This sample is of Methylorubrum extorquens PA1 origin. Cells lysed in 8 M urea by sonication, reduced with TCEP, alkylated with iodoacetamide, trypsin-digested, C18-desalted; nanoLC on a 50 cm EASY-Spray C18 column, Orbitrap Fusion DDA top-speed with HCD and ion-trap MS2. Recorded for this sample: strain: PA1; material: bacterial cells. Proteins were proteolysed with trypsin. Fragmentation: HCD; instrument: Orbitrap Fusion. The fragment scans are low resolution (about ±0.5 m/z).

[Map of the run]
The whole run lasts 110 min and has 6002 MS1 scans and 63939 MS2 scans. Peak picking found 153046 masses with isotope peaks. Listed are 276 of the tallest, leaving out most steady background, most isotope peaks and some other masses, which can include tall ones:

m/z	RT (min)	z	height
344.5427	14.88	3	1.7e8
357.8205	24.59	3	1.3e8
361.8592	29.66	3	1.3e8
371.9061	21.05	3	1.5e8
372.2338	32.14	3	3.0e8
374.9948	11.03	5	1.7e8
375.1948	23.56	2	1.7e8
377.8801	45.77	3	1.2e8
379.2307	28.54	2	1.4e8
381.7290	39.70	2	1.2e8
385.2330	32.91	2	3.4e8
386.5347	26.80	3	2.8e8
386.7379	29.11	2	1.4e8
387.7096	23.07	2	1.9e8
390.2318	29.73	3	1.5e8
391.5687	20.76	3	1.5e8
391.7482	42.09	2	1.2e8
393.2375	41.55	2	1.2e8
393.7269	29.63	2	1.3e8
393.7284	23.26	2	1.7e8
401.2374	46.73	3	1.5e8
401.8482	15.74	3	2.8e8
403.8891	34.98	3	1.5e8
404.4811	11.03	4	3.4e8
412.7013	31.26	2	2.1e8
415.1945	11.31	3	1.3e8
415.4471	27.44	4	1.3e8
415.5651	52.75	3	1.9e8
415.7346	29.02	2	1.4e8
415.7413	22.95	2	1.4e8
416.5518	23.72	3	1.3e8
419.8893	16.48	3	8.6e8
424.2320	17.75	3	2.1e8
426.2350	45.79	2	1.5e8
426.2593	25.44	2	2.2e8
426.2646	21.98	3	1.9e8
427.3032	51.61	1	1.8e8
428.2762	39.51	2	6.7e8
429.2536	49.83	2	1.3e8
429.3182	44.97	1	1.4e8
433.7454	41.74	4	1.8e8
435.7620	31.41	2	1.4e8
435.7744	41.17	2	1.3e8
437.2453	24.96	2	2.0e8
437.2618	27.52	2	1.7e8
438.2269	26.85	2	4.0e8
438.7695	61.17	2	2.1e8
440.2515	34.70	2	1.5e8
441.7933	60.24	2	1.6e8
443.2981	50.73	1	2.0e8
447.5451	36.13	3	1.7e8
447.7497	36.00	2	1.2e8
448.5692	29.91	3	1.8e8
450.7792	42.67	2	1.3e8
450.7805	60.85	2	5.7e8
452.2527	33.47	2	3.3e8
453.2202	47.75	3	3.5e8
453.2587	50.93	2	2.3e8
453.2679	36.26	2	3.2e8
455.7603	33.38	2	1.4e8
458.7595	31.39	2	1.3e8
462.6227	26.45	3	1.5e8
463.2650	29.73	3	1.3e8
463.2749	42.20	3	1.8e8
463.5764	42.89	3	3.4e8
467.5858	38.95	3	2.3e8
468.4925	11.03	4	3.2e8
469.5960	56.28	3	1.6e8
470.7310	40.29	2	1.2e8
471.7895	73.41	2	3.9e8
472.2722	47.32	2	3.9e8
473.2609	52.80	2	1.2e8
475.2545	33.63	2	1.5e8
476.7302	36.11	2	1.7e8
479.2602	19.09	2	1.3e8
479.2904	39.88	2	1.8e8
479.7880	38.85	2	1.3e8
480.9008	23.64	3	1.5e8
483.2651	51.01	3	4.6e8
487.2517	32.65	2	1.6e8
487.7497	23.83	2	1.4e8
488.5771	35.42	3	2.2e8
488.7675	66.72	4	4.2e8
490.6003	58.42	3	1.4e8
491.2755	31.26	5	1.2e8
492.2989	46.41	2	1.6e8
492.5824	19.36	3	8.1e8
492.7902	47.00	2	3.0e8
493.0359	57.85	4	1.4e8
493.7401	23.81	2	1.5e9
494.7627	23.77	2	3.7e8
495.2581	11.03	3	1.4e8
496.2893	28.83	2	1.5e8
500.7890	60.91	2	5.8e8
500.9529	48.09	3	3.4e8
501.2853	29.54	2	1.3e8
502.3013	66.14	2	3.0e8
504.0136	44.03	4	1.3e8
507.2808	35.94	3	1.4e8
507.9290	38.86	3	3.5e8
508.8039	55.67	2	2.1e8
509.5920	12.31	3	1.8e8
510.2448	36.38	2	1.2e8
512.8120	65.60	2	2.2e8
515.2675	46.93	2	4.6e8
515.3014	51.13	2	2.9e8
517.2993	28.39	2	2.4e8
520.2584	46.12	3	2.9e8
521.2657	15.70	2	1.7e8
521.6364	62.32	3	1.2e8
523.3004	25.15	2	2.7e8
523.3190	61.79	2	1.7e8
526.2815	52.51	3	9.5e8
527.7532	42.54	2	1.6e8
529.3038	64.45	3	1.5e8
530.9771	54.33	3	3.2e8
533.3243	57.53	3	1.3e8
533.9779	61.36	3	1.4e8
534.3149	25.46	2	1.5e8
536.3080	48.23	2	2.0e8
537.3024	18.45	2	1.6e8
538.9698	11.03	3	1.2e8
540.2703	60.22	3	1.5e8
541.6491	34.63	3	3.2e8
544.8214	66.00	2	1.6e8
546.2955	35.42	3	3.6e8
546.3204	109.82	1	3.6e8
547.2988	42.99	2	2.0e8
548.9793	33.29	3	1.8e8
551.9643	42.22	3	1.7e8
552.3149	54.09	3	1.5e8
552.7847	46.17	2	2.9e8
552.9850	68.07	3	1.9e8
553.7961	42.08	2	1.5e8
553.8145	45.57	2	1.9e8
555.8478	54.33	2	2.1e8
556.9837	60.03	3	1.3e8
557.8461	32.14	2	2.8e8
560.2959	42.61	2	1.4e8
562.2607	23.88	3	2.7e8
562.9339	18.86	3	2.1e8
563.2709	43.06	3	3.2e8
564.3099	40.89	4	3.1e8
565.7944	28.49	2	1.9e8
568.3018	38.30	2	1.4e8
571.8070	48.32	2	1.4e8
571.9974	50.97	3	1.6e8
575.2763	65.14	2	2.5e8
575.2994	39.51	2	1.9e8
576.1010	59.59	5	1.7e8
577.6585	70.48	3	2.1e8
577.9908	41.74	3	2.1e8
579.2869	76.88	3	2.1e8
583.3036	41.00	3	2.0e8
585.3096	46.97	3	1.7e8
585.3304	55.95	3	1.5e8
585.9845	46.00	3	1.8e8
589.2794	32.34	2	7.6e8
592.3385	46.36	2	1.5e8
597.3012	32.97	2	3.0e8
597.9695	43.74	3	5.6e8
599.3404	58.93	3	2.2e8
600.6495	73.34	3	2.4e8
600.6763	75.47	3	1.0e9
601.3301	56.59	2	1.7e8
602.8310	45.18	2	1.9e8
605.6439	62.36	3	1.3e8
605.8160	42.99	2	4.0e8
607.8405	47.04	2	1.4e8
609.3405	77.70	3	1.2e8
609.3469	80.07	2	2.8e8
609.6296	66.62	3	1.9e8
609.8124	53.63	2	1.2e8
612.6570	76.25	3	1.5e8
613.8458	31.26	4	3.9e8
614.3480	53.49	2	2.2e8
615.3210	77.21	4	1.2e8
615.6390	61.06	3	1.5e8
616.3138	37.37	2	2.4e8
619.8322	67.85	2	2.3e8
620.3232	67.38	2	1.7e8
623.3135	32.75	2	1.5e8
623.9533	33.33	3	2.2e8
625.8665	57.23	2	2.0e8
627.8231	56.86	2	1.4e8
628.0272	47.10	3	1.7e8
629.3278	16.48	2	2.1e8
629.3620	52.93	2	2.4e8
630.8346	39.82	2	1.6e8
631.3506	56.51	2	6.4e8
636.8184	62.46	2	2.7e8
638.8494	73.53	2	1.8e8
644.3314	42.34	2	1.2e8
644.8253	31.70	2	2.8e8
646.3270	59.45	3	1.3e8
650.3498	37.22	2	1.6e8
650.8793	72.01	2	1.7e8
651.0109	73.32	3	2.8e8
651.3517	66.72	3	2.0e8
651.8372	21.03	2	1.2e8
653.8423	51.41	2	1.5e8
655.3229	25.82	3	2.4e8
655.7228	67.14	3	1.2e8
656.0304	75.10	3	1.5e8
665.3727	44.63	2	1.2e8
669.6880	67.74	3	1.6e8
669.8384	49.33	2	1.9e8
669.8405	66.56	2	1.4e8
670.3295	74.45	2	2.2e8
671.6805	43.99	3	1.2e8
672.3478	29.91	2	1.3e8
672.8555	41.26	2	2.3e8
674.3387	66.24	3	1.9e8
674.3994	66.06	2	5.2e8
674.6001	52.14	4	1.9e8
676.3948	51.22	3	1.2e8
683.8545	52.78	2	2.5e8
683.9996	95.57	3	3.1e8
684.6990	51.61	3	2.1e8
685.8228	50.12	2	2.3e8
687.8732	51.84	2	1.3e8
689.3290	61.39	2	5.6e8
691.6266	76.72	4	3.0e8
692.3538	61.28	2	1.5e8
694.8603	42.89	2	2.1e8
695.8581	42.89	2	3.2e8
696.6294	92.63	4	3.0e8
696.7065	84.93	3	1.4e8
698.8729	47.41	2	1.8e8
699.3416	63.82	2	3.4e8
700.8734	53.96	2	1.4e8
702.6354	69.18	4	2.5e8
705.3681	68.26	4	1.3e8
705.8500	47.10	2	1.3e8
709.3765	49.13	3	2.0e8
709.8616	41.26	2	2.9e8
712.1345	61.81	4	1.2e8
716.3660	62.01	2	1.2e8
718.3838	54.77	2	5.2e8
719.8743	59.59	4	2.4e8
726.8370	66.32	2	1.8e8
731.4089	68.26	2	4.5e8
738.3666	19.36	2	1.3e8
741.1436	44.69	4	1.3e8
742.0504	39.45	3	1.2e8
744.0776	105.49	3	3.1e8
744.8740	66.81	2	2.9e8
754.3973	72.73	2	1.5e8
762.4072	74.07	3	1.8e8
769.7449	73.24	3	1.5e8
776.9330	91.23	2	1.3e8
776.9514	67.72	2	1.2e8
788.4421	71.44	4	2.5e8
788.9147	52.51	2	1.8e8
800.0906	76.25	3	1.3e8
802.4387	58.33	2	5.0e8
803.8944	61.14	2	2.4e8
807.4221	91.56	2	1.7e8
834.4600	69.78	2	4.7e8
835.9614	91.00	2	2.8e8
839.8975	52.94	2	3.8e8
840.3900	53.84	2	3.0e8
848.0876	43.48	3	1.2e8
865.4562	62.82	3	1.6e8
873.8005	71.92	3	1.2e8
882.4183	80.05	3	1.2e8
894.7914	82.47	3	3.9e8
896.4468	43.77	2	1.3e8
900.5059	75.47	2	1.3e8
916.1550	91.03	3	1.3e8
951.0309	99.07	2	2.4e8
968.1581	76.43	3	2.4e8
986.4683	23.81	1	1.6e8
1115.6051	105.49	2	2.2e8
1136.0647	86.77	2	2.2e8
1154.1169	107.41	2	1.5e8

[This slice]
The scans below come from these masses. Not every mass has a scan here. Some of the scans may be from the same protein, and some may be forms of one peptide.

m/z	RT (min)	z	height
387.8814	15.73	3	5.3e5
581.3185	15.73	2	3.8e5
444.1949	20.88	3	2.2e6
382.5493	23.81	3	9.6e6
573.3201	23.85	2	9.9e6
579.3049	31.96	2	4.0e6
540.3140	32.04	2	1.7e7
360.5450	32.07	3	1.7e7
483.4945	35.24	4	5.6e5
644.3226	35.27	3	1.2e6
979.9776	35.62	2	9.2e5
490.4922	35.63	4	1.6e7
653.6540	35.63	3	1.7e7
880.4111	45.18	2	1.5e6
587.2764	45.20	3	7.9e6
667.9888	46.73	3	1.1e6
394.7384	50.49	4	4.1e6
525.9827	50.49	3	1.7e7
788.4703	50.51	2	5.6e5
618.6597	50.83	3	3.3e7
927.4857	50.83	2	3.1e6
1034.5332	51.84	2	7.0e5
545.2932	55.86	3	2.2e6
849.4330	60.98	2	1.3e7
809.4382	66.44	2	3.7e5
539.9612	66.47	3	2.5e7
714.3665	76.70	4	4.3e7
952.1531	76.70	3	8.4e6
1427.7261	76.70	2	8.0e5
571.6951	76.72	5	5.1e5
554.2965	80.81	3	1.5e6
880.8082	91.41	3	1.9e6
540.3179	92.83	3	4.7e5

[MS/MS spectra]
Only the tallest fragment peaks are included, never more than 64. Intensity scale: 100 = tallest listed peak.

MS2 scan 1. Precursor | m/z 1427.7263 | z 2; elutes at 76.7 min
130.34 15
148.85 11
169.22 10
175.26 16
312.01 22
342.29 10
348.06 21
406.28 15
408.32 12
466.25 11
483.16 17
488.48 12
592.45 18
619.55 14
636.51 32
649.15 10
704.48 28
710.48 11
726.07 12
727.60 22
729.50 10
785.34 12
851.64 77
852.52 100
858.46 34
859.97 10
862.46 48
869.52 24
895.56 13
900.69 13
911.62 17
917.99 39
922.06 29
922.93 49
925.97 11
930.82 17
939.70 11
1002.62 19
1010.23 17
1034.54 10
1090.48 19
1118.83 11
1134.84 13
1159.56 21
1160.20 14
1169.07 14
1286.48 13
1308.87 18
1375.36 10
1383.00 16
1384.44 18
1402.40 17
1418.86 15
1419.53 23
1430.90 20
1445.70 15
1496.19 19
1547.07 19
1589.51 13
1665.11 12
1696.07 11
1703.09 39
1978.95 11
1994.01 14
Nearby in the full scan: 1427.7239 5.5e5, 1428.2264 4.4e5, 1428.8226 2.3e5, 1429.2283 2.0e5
Identified fragments: {"175.26": "y1 +R", "312.01": "y2 +H", "636.51": "y6", "862.46": "y8 +PE", "1159.56": "y11 +APE", "710.48": "y13 2+ +FI", "1703.09": "y16 +PEG", "851.64": "y16 2+", "1978.95": "y18 +EF", "1118.83": "y20 2+ +KE", "1696.07": "b15", "729.50": "b7-H2O", "858.46": "b8-H2O", "1418.86": "p-H2O 2+"}
Candidate: LSTGFIKEEFPEGFIAPEPEGPVAHR [90%]

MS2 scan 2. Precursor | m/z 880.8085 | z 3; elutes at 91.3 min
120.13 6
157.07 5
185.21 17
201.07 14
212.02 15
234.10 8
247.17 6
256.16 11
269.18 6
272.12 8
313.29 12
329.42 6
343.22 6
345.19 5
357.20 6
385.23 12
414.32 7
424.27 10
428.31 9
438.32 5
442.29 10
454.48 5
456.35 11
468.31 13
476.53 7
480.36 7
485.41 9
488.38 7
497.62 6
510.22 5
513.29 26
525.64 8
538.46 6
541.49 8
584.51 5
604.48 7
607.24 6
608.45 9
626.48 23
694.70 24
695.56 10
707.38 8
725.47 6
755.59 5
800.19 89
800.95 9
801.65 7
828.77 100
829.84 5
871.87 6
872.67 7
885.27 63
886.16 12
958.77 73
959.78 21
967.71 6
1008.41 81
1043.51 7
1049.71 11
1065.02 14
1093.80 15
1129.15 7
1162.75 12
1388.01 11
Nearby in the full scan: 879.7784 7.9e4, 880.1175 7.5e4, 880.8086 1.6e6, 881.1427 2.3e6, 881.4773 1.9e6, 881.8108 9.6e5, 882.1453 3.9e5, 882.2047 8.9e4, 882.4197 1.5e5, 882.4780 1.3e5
Identified fragments: {"234.10": "y2 +SK", "476.53": "y4 +IE", "604.48": "y5 +K", "454.48": "y8 2+ +MGD", "1049.71": "y10 +AA", "525.64": "y10 2+", "1162.75": "y11 +I", "1388.01": "y14 +PGA", "694.70": "y14 2+", "800.19": "y16 2+ +PN", "828.77": "y17 2+ +G", "885.27": "y18 2+ +I", "958.77": "y19 2+ +F", "1008.41": "y20 2+ +V", "1065.02": "y21 2+ +I", "185.21": "b2 +AL", "256.16": "b3 +A", "385.23": "b4 +E", "456.35": "b5 +A", "513.29": "b6 +G", "626.48": "b7 +I", "725.47": "b8 +V", "872.67": "b9 +F", "345.19": "y3-H2O", "438.32": "b5-H2O", "608.45": "b7-H2O", "707.38": "b8-H2O", "967.71": "b10-H2O", "428.31": "a5", "485.41": "a6", "120.13": "immonium F"}
Candidate: ALAEAGIVFIGPNPGAIAAMGDKIESK [99%]

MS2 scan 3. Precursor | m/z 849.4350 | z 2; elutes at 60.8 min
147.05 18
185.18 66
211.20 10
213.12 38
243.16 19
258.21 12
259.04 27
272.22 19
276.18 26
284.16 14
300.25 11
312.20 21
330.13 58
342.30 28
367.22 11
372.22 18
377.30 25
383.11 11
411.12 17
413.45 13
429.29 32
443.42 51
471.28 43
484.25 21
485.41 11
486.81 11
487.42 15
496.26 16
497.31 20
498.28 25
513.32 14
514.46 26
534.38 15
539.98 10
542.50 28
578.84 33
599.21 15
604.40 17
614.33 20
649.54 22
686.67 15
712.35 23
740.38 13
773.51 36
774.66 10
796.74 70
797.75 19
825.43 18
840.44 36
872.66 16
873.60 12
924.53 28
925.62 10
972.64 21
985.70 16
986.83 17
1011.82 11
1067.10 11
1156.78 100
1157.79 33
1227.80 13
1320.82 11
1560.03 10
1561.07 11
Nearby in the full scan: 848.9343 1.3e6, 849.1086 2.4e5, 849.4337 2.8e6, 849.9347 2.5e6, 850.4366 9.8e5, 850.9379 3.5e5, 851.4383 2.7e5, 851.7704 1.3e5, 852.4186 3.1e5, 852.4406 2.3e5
Identified fragments: {"276.18": "y2 +TR", "534.38": "y4 +EE", "649.54": "y5 +D", "972.64": "y8 +PLL", "486.81": "y8 2+", "1156.78": "y10 +PS", "578.84": "y10 2+", "1227.80": "y11 +A", "614.33": "y11 2+", "213.12": "b2 +VI", "342.30": "b3 +E", "471.28": "b4 +E", "542.50": "b5 +A", "258.21": "y2-H2O", "429.29": "y7-H2O 2+", "185.18": "a2", "443.42": "a4", "514.46": "a5", "840.44": "p-H2O 2+", "1157.79": "y10 13C"}
Candidate: VIEEAPSPLLDEETR [99%]

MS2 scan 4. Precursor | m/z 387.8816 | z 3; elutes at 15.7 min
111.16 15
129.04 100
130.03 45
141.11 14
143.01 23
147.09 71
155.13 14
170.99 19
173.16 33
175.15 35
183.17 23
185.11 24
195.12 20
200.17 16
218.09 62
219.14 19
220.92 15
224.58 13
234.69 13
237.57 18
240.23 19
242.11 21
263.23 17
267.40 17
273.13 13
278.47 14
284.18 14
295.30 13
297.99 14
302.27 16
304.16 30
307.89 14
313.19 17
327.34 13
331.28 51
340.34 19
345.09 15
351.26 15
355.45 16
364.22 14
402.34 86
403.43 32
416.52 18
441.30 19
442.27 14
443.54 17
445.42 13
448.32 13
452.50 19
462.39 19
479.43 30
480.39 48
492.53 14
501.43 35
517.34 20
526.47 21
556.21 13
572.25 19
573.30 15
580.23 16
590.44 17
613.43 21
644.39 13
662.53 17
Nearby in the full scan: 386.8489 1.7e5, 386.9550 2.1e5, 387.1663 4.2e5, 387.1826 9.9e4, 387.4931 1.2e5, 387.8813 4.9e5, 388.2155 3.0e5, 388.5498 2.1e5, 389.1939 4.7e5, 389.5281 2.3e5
Identified fragments: {"147.09": "y1 +K", "218.09": "y2 +A", "331.28": "y3 +L", "402.34": "y4 +A", "501.43": "y5 +V", "517.34": "y10 2+", "416.52": "b8 2+", "129.04": "y1-H2O", "572.25": "y6 or b5-H2O", "403.43": "y4 13C"}
Candidate: KM[+15.9949]GEQAVALAK [99%]

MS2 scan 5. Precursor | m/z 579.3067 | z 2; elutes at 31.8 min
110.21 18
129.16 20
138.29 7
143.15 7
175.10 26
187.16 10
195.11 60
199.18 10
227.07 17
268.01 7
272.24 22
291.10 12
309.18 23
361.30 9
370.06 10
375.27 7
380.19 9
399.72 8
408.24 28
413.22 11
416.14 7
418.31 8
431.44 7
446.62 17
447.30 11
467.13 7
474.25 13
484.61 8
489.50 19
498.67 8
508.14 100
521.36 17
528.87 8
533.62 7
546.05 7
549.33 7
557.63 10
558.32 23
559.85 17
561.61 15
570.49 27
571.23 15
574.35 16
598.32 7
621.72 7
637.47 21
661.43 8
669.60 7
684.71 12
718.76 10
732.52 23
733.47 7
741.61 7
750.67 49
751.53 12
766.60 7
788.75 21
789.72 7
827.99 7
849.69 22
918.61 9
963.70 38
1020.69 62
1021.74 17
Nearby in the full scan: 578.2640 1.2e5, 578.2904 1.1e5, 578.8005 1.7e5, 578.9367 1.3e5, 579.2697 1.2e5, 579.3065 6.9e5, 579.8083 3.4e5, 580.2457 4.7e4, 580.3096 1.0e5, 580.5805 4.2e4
Identified fragments: {"175.10": "y1 +R", "361.30": "y3 +GE", "474.25": "y4 +L", "637.47": "y5 +Y", "750.67": "y6 +I", "849.69": "y7 +V", "963.70": "y8 +N", "1020.69": "y9 +G", "195.11": "b2 +HG", "309.18": "b3 +N", "408.24": "b4 +V", "521.36": "b5 +I", "732.52": "y6-H2O", "291.10": "b3-H2O", "380.19": "a4", "570.49": "p-H2O 2+", "571.23": "p-NH3 2+", "751.53": "y6 13C", "1021.74": "y9 13C"}
Candidate: HGNVIYLGER [99%]

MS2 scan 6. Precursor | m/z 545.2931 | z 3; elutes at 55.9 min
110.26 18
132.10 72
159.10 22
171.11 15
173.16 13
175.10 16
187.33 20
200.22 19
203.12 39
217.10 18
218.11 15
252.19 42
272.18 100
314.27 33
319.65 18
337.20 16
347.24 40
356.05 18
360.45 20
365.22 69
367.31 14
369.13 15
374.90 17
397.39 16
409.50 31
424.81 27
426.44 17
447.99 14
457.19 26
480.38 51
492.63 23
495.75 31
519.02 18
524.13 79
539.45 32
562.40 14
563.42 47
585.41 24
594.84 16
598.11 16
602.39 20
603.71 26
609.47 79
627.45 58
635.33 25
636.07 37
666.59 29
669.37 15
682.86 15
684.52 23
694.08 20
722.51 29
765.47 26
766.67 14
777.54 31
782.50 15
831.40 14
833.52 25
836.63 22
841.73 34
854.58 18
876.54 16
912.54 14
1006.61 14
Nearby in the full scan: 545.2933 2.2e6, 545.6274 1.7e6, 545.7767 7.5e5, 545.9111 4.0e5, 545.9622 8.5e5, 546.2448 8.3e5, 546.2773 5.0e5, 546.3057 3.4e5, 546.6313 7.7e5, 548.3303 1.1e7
Identified fragments: {"175.10": "y1 +R", "272.18": "y2 +P", "409.50": "y3 +H", "480.38": "y4 +A", "627.45": "y5 +M[+15.9949]", "314.27": "y5 2+", "841.73": "y7 +TL", "912.54": "y8 +A", "457.19": "y8 2+", "635.33": "y11 2+ +PFL", "252.19": "b2 +HN", "365.22": "b3 +I", "609.47": "b5 +PF", "397.39": "b7 2+ +LA", "347.24": "b3-H2O", "876.54": "b8-H2O", "447.99": "b8 2+ or y8-H2O 2+", "722.51": "b6 or y6-H2O", "539.45": "p-H2O 3+", "110.26": "immonium H"}
Candidate: HNIPFLATLM[+15.9949]AHPR [99%]

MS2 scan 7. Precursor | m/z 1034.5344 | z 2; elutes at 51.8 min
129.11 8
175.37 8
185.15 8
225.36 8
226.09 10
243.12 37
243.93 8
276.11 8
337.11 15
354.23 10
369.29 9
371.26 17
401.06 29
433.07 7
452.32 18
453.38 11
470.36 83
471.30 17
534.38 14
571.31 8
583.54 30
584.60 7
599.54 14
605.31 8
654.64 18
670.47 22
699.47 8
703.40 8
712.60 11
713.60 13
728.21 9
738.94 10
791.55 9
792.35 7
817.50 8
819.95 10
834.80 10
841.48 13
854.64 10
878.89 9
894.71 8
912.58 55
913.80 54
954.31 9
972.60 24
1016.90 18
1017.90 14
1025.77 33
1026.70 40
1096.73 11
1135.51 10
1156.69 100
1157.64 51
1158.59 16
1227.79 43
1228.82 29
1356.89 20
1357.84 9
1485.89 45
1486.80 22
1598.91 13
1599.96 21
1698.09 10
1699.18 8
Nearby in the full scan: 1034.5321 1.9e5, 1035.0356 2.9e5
Compared with scan 3, the neutral mass is about 370.20 Da heavier. Shared peaks include that scan's y2, y4, y8, y10 and y11. Shifted by that mass: scan 3's b2 to 583.54 (b5 here), b3 to 712.60 (b6 here), b4 to 841.48 (b7 here), b5 to 912.58 (b8 here).
Identified fragments: {"175.37": "y1 +R", "276.11": "y2 +T", "534.38": "y4 +EE", "972.60": "y8", "1156.69": "y10 +PS", "1227.79": "y11 +A", "1356.89": "y12 +E", "1485.89": "y13 +E", "1598.91": "y14 +I", "1698.09": "y15 +V", "243.12": "b2 +NQ", "371.26": "b3 +K", "470.36": "b4 +V", "583.54": "b5 +I", "712.60": "b6 +E", "841.48": "b7 +E", "912.58": "b8 +A", "1096.73": "b10 +PS", "605.31": "y11-H2O 2+", "225.36": "b2-H2O", "226.09": "b2-NH3", "354.23": "b3-NH3", "452.32": "b4-H2O", "894.71": "b8-H2O", "1025.77": "p-H2O 2+", "471.30": "b4 13C", "584.60": "b5 13C", "1157.64": "y10 13C", "1228.82": "y11 13C", "1357.84": "y12 13C", "1486.80": "y13 13C", "1699.18": "y15 13C"}
Candidate: NQKVIEEAPSPLLDEETR [99%]

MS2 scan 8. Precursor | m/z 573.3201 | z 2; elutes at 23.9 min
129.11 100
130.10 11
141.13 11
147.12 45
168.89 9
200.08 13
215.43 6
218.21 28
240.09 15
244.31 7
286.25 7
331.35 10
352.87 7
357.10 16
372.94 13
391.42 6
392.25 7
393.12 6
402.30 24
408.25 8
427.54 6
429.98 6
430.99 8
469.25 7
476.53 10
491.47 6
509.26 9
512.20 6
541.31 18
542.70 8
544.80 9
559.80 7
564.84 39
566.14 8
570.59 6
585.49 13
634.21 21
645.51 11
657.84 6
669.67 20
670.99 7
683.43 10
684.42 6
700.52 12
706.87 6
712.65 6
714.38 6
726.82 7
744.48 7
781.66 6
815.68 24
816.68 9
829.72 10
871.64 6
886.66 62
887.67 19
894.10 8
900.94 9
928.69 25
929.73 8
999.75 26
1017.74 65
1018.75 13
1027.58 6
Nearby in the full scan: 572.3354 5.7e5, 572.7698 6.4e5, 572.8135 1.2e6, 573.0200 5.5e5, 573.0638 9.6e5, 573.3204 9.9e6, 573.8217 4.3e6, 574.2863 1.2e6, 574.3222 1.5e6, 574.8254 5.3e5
Relative to scan 4, the neutral mass is about 16.00 Da lighter. Recurring here: that scan's y1, y2, y3 and y4.
Identified fragments: {"147.12": "y1 +K", "218.21": "y2 +A", "331.35": "y3 +L", "402.30": "y4 +A", "700.52": "y7 +QAV", "829.72": "y8 +E", "886.66": "y9 +G", "1017.74": "y10 +M", "645.51": "b6", "744.48": "b7 +V", "372.94": "b7 2+", "815.68": "b8 +A", "928.69": "b9 +L", "999.75": "b10 +A", "129.11": "y1-H2O", "816.68": "b8 13C", "887.67": "y9 13C", "929.73": "b9 13C", "1018.75": "y10 13C"}
Candidate: KMGEQAVALAK [99%]

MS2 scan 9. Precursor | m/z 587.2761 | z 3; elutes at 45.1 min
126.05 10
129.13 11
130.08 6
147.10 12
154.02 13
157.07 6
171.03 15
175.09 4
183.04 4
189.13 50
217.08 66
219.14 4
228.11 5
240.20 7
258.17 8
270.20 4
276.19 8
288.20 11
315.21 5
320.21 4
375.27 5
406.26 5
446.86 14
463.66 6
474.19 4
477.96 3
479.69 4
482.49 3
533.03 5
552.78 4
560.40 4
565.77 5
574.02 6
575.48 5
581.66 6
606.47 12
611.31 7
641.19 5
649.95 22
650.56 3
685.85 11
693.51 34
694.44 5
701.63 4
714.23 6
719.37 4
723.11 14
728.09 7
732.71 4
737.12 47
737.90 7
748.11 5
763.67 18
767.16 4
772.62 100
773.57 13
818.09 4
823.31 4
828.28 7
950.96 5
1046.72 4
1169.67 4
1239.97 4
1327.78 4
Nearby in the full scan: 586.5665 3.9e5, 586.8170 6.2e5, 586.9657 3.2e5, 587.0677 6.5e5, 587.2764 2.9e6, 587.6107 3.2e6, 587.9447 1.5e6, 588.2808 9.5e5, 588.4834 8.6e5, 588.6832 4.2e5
Identified fragments: {"147.10": "y1 +K", "276.19": "y2 +E", "446.86": "y7 2+", "533.03": "y9 2+ +GD", "606.47": "y10 2+ +F", "649.95": "y11 2+ +S", "737.12": "y13 2+ +SS", "772.62": "y14 2+ +A", "217.08": "b2 +SE", "288.20": "b3 +A", "129.13": "y1-H2O", "258.17": "y2-H2O", "763.67": "y14-H2O 2+", "270.20": "b3-H2O", "189.13": "a2", "693.51": "y12 2+ or b13 2+"}
Candidate: SEASSSFGDDRVFVEK [99%]

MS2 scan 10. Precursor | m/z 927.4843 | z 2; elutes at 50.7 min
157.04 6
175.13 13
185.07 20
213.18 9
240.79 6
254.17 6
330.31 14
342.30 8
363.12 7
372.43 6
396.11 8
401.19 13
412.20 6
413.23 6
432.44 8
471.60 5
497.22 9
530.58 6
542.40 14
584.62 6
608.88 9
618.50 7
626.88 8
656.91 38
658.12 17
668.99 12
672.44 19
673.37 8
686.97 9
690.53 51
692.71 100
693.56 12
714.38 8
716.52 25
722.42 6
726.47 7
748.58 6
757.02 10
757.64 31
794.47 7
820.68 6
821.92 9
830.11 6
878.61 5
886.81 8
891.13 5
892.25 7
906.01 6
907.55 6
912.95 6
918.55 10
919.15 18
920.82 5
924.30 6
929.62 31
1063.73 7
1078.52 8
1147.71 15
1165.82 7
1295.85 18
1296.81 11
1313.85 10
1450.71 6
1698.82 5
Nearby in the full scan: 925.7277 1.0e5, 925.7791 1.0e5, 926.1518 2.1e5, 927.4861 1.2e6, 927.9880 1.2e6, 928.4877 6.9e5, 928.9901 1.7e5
Compared with scan 3, this peptide measures about 156.10 Da heavier. Recurring here: scan 3's b2, b3 and b5. Moved by the same mass, divided by the ion's charge: that scan's y2 to 432.44 (y3 here), y4 to 690.53 (y5 here), y10 2+ to 656.91 (y11 2+ here), y11 2+ to 692.71 (y12 2+ here).
Identified fragments: {"175.13": "y1 +R", "432.44": "y3 +TR", "690.53": "y5 +EE", "656.91": "y11 2+", "692.71": "y12 2+ +A", "757.02": "y13 2+ +E", "213.18": "b2 +VI", "342.30": "b3 +E", "542.40": "b5 +EA", "726.47": "b7 +PS", "672.44": "y5-H2O", "1295.85": "y11-NH3", "185.07": "a2", "1296.81": "y11-NH3 13C"}
Candidate: VIEEAPSPLLDEETRR [99%]

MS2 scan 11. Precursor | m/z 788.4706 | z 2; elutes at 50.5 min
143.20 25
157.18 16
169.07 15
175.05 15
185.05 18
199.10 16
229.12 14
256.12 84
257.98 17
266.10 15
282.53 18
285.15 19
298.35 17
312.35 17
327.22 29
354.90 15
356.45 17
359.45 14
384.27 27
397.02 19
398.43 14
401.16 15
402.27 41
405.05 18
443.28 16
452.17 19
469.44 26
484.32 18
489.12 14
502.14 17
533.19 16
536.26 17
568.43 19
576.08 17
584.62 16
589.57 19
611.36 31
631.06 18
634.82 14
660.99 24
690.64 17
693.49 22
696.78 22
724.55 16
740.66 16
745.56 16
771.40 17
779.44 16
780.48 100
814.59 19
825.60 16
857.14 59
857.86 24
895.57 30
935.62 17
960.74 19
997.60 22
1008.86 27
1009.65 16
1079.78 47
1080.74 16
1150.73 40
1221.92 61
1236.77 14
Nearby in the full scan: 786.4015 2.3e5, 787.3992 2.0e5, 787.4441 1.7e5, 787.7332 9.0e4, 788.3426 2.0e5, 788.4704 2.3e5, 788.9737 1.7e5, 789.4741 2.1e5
Identified fragments: {"175.05": "y1 +R", "402.27": "y3 +NI", "780.48": "y6 +HKL", "895.57": "y7 +D", "1008.86": "y8 +I", "1079.78": "y9 +A", "1150.73": "y10 +A", "576.08": "y10 2+", "1221.92": "y11 +A", "611.36": "y11 2+", "660.99": "y12 2+ +V", "185.05": "b2 +LA", "256.12": "b3 +A", "568.43": "b7", "384.27": "y3-H2O", "327.22": "a4", "398.43": "a5", "469.44": "a6", "157.18": "a2 or y1-H2O", "779.44": "p-H2O 2+", "1080.74": "y9 13C"}
Candidate: LAAVAAAIDHKLNIR [99%]

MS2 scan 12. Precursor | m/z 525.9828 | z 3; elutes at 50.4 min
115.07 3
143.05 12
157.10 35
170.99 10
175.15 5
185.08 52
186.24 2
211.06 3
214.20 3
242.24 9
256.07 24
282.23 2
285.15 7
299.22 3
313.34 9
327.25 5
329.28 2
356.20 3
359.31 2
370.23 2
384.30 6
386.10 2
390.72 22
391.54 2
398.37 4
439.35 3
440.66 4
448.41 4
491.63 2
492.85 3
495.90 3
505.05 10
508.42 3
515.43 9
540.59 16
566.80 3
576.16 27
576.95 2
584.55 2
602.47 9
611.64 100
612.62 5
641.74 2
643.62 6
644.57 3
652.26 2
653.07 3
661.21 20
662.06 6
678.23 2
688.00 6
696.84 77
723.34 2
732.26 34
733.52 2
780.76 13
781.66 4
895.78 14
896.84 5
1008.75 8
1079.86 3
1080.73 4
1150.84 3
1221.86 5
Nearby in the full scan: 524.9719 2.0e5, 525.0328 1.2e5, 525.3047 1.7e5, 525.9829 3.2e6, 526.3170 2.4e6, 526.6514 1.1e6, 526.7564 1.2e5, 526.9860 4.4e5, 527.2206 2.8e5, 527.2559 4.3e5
The same neutral mass as scan 11, in a different charge state and at about the same time. The peaks in common include scan 11's y7, y8, y9, y10, y10 2+, y11, y11 2+ and y12 2+.
Identified fragments: {"175.15": "y1 +R", "515.43": "y4 +LNI", "643.62": "y5 +K", "780.76": "y6 +H", "895.78": "y7 +D", "448.41": "y7 2+", "1008.75": "y8 +I", "505.05": "y8 2+", "1079.86": "y9 +A", "540.59": "y9 2+", "1150.84": "y10 +A", "576.16": "y10 2+", "1221.86": "y11 +A", "611.64": "y11 2+", "661.21": "y12 2+ +V", "696.84": "y13 2+ +A", "732.26": "y14 2+ +A", "185.08": "b2 +LA", "256.07": "b3 +A", "602.47": "y11-H2O 2+", "157.10": "a2 or y1-H2O", "644.57": "y5 13C", "781.66": "y6 13C", "896.84": "y7 13C"}
Candidate: LAAVAAAIDHKLNIR [99%]

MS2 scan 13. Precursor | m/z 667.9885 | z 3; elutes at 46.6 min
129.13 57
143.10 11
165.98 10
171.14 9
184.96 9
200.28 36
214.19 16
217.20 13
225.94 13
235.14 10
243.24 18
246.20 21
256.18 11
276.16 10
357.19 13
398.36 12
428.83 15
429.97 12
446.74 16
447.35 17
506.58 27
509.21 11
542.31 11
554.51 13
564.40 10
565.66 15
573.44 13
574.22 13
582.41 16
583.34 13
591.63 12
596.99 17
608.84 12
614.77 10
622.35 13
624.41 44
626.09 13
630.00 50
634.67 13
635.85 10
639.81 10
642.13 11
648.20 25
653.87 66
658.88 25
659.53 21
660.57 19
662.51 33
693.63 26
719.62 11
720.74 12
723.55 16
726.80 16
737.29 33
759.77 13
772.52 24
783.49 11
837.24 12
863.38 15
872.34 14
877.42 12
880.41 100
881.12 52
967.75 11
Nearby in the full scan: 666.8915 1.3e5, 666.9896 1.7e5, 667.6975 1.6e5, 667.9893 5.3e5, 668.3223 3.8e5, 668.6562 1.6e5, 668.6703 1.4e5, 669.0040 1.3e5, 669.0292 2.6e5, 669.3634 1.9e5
Identified fragments: {"276.16": "y2 +EK", "693.63": "y12 2+", "737.29": "y13 2+ +S", "772.52": "y14 2+ +A", "837.24": "y15 2+ +E", "880.41": "y16 2+ +S", "630.00": "y17 3+ +K", "243.24": "b2 +[+43.0058]-AK", "129.13": "y1-H2O", "357.19": "y3-H2O"}
Candidate: [+43.0058]-AKSEASSSFGDDRVFVEK [30%]; alternatively anything else [70%]

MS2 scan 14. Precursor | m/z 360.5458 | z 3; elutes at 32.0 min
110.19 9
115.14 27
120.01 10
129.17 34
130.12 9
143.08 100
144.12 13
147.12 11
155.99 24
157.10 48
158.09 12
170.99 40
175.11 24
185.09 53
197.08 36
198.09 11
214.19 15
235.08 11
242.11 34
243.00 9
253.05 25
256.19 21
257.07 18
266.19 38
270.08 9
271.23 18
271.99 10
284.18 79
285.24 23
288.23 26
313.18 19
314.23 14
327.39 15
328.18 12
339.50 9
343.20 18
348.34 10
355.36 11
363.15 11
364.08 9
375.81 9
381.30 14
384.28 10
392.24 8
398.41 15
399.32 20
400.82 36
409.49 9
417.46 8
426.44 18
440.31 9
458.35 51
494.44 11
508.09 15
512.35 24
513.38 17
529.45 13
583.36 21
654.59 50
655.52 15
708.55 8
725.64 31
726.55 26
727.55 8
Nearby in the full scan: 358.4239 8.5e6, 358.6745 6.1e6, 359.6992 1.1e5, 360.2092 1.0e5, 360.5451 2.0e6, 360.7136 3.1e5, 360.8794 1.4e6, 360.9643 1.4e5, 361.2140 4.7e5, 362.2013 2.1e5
Relative to scan 12, this peptide measures about 496.31 Da lighter. Recurring here: that scan's b2 and b3. Shifted by that mass: that scan's y5 to 147.12 (y1 here), y6 to 284.18 (y2 here), y7 to 399.32 (y3 here), y8 to 512.35 (y4 here), y9 to 583.36 (y5 here).
Identified fragments: {"147.12": "y1 +K", "284.18": "y2 +H", "399.32": "y3 +D", "512.35": "y4 +I", "583.36": "y5 +A", "654.59": "y6 +A", "725.64": "y7 +A", "185.09": "b2 +LA", "256.19": "b3 +A", "355.36": "b4 +V", "426.44": "b5 +A", "129.17": "y1-H2O", "266.19": "y2-H2O", "458.35": "b10-H2O 2+", "157.10": "a2", "110.19": "immonium H", "655.52": "y6 13C"}
Candidate: LAAVAAAIDHK [99%]

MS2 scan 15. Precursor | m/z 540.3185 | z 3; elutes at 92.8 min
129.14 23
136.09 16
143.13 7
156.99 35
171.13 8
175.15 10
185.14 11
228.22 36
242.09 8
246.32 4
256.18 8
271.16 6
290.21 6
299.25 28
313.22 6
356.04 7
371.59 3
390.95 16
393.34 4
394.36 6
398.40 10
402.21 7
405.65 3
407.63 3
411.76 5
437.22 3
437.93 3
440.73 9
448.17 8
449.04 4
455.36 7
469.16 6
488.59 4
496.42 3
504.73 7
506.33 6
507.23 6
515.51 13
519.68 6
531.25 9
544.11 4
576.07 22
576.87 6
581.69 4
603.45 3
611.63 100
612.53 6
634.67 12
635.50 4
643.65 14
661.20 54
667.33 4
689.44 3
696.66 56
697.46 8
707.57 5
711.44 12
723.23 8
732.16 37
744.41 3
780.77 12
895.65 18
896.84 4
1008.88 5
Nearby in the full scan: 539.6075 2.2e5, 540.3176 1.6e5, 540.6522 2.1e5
Compared with scan 11, the neutral mass is about 43.01 Da heavier. Recurring here: scan 11's y1, y6, y7, y8, y10 2+ and y12 2+. Moved by the same mass: that scan's b2 to 228.22, b3 to 299.25.
Identified fragments: {"175.15": "y1 +R", "515.51": "y4 +LNI", "643.65": "y5 +K", "780.77": "y6 +H", "390.95": "y6 2+", "895.65": "y7 +D", "1008.88": "y8 +I", "576.07": "y10 2+ +AA", "661.20": "y12 2+ +VA", "696.66": "y13 2+ +A", "732.16": "y14 2+ +A", "156.99": "b1 +[+43.0058]-L", "228.22": "b2 +A", "299.25": "b3 +A", "398.40": "b4 +V", "129.14": "a1", "611.63": "y11 2+ or b7", "896.84": "y7 13C"}
Candidate: [+43.0058]-LAAVAAAIDHKLNIR [90%]

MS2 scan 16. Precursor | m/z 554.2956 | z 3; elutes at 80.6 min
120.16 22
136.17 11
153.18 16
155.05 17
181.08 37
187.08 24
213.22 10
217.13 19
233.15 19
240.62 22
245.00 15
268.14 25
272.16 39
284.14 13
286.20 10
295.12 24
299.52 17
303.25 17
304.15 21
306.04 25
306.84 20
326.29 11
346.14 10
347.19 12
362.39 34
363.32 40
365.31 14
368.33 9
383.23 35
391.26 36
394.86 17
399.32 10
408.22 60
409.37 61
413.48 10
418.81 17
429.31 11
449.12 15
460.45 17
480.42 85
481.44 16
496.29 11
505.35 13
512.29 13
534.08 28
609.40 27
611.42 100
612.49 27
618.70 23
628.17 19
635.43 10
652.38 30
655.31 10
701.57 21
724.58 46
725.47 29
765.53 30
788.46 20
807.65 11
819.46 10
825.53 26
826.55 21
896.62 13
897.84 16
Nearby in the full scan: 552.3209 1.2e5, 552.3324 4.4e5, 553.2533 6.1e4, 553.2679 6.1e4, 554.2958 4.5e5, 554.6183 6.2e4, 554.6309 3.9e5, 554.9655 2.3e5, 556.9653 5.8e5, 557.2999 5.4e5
Relative to scan 6, the neutral mass is about 27.01 Da heavier. Recurring here: that scan's y2, y3 and y4.
Identified fragments: {"272.16": "y2 +PR", "409.37": "y3 +H", "480.42": "y4 +A", "611.42": "y5 +M", "724.58": "y6 +L", "825.53": "y7 +T", "413.48": "y7 2+", "896.62": "y8 +A", "449.12": "y8 2+", "181.08": "b1 +[+43.0058]-H", "295.12": "b2 +N", "408.22": "b3 +I", "652.38": "b5 +PF", "765.53": "b6 +L", "383.23": "b6 2+", "153.18": "a1", "391.26": "y3-H2O or b3-NH3", "418.81": "b7 2+ or y11 3+", "505.35": "b4 or y9 2+", "120.16": "immonium F", "481.44": "y4 13C", "612.49": "y5 13C"}
Candidate: [+43.0058]-HNIPFLATLMAHPR [80%]; alternatively anything else [20%]

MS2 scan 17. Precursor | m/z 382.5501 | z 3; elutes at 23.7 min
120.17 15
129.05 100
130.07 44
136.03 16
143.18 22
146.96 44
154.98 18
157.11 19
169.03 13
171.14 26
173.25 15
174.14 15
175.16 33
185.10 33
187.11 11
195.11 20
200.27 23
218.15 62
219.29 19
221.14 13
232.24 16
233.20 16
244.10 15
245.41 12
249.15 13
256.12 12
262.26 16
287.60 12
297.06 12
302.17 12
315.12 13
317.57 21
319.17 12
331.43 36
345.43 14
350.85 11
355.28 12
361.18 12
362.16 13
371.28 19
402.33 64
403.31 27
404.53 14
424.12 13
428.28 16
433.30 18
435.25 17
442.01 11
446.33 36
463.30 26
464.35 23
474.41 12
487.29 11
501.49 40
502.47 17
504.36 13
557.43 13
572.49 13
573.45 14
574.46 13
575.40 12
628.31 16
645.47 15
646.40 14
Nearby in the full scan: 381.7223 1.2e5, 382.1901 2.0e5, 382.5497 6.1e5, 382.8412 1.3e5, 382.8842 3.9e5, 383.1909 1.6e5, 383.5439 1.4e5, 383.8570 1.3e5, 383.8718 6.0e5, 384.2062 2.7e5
Same neutral mass as scan 8, at another charge and at about the same time. The peaks in common include that scan's b6, y1, y2, y3 and y4.
Identified fragments: {"146.96": "y1 +K", "218.15": "y2 +A", "331.43": "y3 +L", "402.33": "y4 +A", "501.49": "y5 +V", "572.49": "y6 +A", "350.85": "y7 2+ +Q", "446.33": "b4", "645.47": "b6 +QA", "232.24": "a2", "502.47": "y5 13C"}
Candidate: KMGEQAVALAK [99%]

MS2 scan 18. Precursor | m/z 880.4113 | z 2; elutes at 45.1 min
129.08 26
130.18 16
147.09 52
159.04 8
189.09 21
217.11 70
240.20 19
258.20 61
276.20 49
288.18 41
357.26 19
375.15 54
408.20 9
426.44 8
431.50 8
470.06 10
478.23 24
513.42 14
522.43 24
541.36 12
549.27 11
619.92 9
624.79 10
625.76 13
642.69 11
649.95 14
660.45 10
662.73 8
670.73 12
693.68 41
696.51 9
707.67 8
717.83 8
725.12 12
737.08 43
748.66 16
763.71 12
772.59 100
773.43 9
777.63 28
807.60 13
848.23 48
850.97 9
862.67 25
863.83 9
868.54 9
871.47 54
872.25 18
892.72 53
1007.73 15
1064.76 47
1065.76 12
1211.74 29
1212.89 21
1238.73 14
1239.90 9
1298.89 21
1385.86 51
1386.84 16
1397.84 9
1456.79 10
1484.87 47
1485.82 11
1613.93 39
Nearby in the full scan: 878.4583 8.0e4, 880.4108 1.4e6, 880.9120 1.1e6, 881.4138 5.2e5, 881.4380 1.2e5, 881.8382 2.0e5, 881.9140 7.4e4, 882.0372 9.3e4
Same neutral mass as scan 9, at another charge and at about the same time. Shared peaks include that scan's b2, b3, y1, y2, y11 2+, y13 2+ and y14 2+.
Identified fragments: {"147.09": "y1 +K", "276.20": "y2 +E", "522.43": "y4 +FV", "777.63": "y6 +RV", "892.72": "y7 +D", "1007.73": "y8 +D", "1064.76": "y9 +G", "1211.74": "y10 +F", "1298.89": "y11 +S", "649.95": "y11 2+", "1385.86": "y12 +S", "737.08": "y13 2+ +S", "772.59": "y14 2+ +A", "217.11": "b2 +SE", "288.18": "b3 +A", "549.27": "b6 +SSS", "696.51": "b7 +F", "868.54": "b9 +GD", "1238.73": "b12 +DRV", "619.92": "b12 2+", "1484.87": "b14 +FV", "1613.93": "b15 +E", "807.60": "b15 2+", "763.71": "y14-H2O 2+", "357.26": "b4-H2O", "189.09": "a2", "1456.79": "a14", "375.15": "b4 or y3", "693.68": "y12 2+ or b13 2+", "871.47": "p-H2O 2+", "1065.76": "y9 13C", "1212.89": "y10 13C", "1239.90": "b12 13C", "1386.84": "y12 13C", "1485.82": "b14 13C"}
Candidate: SEASSSFGDDRVFVEK [99%]

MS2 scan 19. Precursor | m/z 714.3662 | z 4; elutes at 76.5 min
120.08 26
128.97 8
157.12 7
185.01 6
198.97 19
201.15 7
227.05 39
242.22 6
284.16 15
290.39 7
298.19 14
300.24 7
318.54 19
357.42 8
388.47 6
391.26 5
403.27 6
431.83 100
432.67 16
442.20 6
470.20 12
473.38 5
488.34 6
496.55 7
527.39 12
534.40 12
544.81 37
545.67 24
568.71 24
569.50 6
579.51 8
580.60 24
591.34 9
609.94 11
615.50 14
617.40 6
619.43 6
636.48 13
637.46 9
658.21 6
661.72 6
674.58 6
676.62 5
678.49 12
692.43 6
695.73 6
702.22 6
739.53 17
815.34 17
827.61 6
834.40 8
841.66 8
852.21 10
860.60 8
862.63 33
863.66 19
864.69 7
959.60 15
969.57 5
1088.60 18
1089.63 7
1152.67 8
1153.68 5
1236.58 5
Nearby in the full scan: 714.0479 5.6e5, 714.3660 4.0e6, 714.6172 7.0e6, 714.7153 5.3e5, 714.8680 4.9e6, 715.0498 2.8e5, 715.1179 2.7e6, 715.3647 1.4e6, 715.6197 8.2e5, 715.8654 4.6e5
Identified fragments: {"579.51": "y5", "290.39": "y5 2+", "636.48": "y6 +G", "862.63": "y8 +PE", "431.83": "y8 2+", "496.55": "y9 2+ +E", "1088.60": "y10 +P", "544.81": "y10 2+", "580.60": "y11 2+ +A", "852.21": "y16 2+", "568.71": "y16 3+", "201.15": "b2 +LS", "1152.67": "b10", "284.16": "b3-H2O", "488.34": "b5-H2O", "591.34": "a6", "120.08": "immonium F", "863.66": "y8 13C", "1089.63": "y10 13C", "1153.68": "b10 13C"}
Candidate: LSTGFIKEEFPEGFIAPEPEGPVAHR [90%]

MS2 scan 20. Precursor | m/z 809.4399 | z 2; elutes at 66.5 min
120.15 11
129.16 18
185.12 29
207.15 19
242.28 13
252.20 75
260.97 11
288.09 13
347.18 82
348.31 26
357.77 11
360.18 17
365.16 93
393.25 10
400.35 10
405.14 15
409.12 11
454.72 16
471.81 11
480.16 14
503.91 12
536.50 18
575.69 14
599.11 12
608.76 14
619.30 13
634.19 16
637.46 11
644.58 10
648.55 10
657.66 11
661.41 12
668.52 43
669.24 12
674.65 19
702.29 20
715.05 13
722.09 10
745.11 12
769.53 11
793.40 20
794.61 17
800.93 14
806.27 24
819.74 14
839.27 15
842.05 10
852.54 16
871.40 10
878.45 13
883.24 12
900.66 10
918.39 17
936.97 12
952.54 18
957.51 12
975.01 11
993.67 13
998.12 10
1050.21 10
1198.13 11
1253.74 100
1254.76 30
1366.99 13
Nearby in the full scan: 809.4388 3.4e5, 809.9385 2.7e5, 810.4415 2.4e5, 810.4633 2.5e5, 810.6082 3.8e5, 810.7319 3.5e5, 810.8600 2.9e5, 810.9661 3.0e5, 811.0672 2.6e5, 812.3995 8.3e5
Against scan 6, the neutral mass is about 15.99 Da lighter. Recurring here: scan 6's b2, b3, y3 and y4.
Identified fragments: {"409.12": "y3 +HPR", "480.16": "y4 +A", "1253.74": "y11", "1366.99": "y12 +I", "252.20": "b2 +HN", "365.16": "b3 +I", "793.40": "b7", "878.45": "y8-H2O", "347.18": "b3-H2O", "120.15": "immonium F", "1254.76": "y11 13C"}
Candidate: HNIPFLATLMAHPR [99%]

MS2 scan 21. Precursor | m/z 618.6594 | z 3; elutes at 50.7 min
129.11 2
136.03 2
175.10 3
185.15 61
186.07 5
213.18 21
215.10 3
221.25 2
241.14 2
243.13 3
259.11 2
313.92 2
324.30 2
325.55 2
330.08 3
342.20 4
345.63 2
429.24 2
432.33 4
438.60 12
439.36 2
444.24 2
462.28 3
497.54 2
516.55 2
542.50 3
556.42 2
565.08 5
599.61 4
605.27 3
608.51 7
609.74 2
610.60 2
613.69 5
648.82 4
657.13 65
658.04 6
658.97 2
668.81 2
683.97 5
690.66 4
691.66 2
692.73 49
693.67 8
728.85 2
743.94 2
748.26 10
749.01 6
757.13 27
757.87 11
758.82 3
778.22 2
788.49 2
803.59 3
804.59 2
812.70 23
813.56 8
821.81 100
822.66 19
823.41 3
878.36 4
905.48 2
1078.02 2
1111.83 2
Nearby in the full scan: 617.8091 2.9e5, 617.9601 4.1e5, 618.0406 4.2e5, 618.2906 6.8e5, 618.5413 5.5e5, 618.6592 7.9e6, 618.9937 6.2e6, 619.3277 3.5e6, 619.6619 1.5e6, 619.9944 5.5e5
The same neutral mass as scan 10, in a different charge state and at about the same time. The peaks in common include that scan's b2, b3, y1, y3, y11 2+, y12 2+ and y13 2+.
Identified fragments: {"175.10": "y1 +R", "432.33": "y3 +TR", "565.08": "y9 2+", "608.51": "y10 2+ +S", "657.13": "y11 2+ +P", "438.60": "y11 3+", "692.73": "y12 2+ +A", "757.13": "y13 2+ +E", "821.81": "y14 2+ +E", "213.18": "b2 +VI", "342.20": "b3 +E", "812.70": "y14-H2O 2+", "185.15": "a2", "748.26": "y13-H2O 2+ or y13-NH3 2+"}
Candidate: VIEEAPSPLLDEETRR [99%]

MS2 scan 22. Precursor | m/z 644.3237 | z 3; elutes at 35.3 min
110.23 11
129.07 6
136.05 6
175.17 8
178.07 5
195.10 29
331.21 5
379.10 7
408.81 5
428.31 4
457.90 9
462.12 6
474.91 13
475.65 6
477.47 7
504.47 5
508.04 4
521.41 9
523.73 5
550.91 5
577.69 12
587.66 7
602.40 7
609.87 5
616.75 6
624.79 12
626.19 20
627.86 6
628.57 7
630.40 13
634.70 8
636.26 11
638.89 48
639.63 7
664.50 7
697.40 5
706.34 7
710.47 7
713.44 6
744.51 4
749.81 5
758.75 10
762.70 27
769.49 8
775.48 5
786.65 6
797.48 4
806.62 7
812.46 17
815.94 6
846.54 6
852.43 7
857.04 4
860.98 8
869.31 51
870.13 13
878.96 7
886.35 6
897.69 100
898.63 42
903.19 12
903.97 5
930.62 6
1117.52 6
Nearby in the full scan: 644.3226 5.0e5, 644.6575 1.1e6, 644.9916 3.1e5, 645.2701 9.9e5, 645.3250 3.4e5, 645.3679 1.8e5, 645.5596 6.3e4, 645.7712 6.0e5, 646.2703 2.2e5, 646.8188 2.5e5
Compared with scan 5, this peptide measures about 773.35 Da heavier. The peaks in common include scan 5's b2, b5 and y1.
Identified fragments: {"175.17": "y1 +R", "474.91": "y7 2+", "624.79": "y10 2+ +LGE", "762.70": "y12 2+ +IY", "869.31": "y14 2+ +NV", "897.69": "y15 2+ +G", "195.10": "b2 +HG", "521.41": "b5 +NVI", "797.48": "b7 +YL", "758.75": "b13 2+", "878.96": "b15 2+ +IQ", "110.23": "immonium H", "136.05": "immonium Y"}
Candidate: HGNVIYLGEREC[+57.0215]SIQR [99%]

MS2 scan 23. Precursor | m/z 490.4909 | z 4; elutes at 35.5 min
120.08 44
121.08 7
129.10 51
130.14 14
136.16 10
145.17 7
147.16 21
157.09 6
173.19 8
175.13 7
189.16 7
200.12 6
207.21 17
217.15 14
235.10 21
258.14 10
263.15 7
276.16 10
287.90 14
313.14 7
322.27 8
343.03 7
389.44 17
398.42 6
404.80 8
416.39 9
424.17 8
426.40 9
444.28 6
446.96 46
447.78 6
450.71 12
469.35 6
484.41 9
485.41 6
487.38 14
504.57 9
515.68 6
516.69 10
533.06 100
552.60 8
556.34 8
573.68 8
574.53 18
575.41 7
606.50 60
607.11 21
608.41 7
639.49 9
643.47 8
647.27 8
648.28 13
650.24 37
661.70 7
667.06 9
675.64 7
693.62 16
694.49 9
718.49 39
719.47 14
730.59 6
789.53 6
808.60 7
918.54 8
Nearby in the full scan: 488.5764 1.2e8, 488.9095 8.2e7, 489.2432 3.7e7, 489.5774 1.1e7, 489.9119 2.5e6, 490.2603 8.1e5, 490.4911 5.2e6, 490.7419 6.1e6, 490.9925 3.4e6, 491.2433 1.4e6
Against scan 18, the neutral mass is about 199.13 Da heavier. Shared peaks include that scan's y1, y2 and y11 2+. Moved by the same mass: that scan's b2 to 416.39 (b4 here), b3 to 487.38 (b5 here).
Identified fragments: {"147.16": "y1 +K", "276.16": "y2 +E", "389.44": "y6 2+", "504.57": "y8 2+ +DD", "533.06": "y9 2+ +G", "606.50": "y10 2+ +F", "404.80": "y10 3+", "650.24": "y11 2+ +S", "693.62": "y12 2+ +S", "200.12": "b2 +AK", "416.39": "b4 +SE", "487.38": "b5 +A", "574.53": "b6 +S", "287.90": "b6 2+", "129.10": "y1-H2O", "258.14": "y2-H2O", "469.35": "b5-H2O", "643.47": "b7-H2O", "446.96": "y7 2+ or b13 3+", "120.08": "immonium F", "575.41": "b6 13C"}
Candidate: AKSEASSSFGDDRVFVEK [99%]

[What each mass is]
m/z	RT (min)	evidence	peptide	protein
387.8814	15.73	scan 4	KM[+15.9949]GEQAVALAK	propionyl-CoA carboxylase (B7KT29)
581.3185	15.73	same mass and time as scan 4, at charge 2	KM[+15.9949]GEQAVALAK	propionyl-CoA carboxylase (B7KT29)
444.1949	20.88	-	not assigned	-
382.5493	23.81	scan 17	KMGEQAVALAK	propionyl-CoA carboxylase (B7KT29)
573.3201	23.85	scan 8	KMGEQAVALAK	propionyl-CoA carboxylase (B7KT29)
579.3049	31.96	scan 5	HGNVIYLGER	propionyl-CoA carboxylase (B7KT29)
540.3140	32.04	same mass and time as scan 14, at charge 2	LAAVAAAIDHK	propionyl-CoA carboxylase (B7KT29)
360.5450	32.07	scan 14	LAAVAAAIDHK	propionyl-CoA carboxylase (B7KT29)
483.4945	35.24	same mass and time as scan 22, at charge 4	HGNVIYLGEREC[+57.0215]SIQR	propionyl-CoA carboxylase (B7KT29)
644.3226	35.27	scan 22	HGNVIYLGEREC[+57.0215]SIQR	propionyl-CoA carboxylase (B7KT29)
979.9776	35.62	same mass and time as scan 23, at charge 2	AKSEASSSFGDDRVFVEK	propionyl-CoA carboxylase (B7KT29)
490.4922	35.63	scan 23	AKSEASSSFGDDRVFVEK	propionyl-CoA carboxylase (B7KT29)
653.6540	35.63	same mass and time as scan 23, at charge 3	AKSEASSSFGDDRVFVEK	propionyl-CoA carboxylase (B7KT29)
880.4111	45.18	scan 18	SEASSSFGDDRVFVEK	propionyl-CoA carboxylase (B7KT29)
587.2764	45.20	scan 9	SEASSSFGDDRVFVEK	propionyl-CoA carboxylase (B7KT29)
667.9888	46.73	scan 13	[+43.0058]-AKSEASSSFGDDRVFVEK (only a guess)	propionyl-CoA carboxylase (B7KT29), if the peptide is right
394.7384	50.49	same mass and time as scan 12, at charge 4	LAAVAAAIDHKLNIR	propionyl-CoA carboxylase (B7KT29)
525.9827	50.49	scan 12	LAAVAAAIDHKLNIR	propionyl-CoA carboxylase (B7KT29)
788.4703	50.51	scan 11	LAAVAAAIDHKLNIR	propionyl-CoA carboxylase (B7KT29)
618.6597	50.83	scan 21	VIEEAPSPLLDEETRR	propionyl-CoA carboxylase (B7KT29)
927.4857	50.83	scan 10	VIEEAPSPLLDEETRR	propionyl-CoA carboxylase (B7KT29)
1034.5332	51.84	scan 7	NQKVIEEAPSPLLDEETR	propionyl-CoA carboxylase (B7KT29)
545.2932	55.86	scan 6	HNIPFLATLM[+15.9949]AHPR	propionyl-CoA carboxylase (B7KT29)
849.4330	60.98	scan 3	VIEEAPSPLLDEETR	propionyl-CoA carboxylase (B7KT29)
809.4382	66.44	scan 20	HNIPFLATLMAHPR	propionyl-CoA carboxylase (B7KT29)
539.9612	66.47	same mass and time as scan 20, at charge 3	HNIPFLATLMAHPR	propionyl-CoA carboxylase (B7KT29)
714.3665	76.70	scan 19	LSTGFIKEEFPEGFIAPEPEGPVAHR	propionyl-CoA carboxylase (B7KT29)
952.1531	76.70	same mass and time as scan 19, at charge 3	LSTGFIKEEFPEGFIAPEPEGPVAHR	propionyl-CoA carboxylase (B7KT29)
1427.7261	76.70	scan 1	LSTGFIKEEFPEGFIAPEPEGPVAHR	propionyl-CoA carboxylase (B7KT29)
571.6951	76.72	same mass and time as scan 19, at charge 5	LSTGFIKEEFPEGFIAPEPEGPVAHR	propionyl-CoA carboxylase (B7KT29)
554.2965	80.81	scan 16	[+43.0058]-HNIPFLATLMAHPR (uncertain)	propionyl-CoA carboxylase (B7KT29), if the peptide is right
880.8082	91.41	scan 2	ALAEAGIVFIGPNPGAIAAMGDKIESK	propionyl-CoA carboxylase (B7KT29)
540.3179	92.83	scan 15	[+43.0058]-LAAVAAAIDHKLNIR	propionyl-CoA carboxylase (B7KT29)

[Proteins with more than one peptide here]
- Scans 1, 2, 3, 4, 5, 6, 7, 8, 9, 10, 11, 12, 14, 15, 17, 18, 19, 20, 21, 22 and 23: 13 peptides of propionyl-CoA carboxylase (Mchl_3221, B7KT29, Methylorubrum extorquens). These scans cover residues 94-120, 184-201, 218-233, 235-264, 422-435 and 441-481 of its 667 residues. Scans 13 and 16 may belong here too.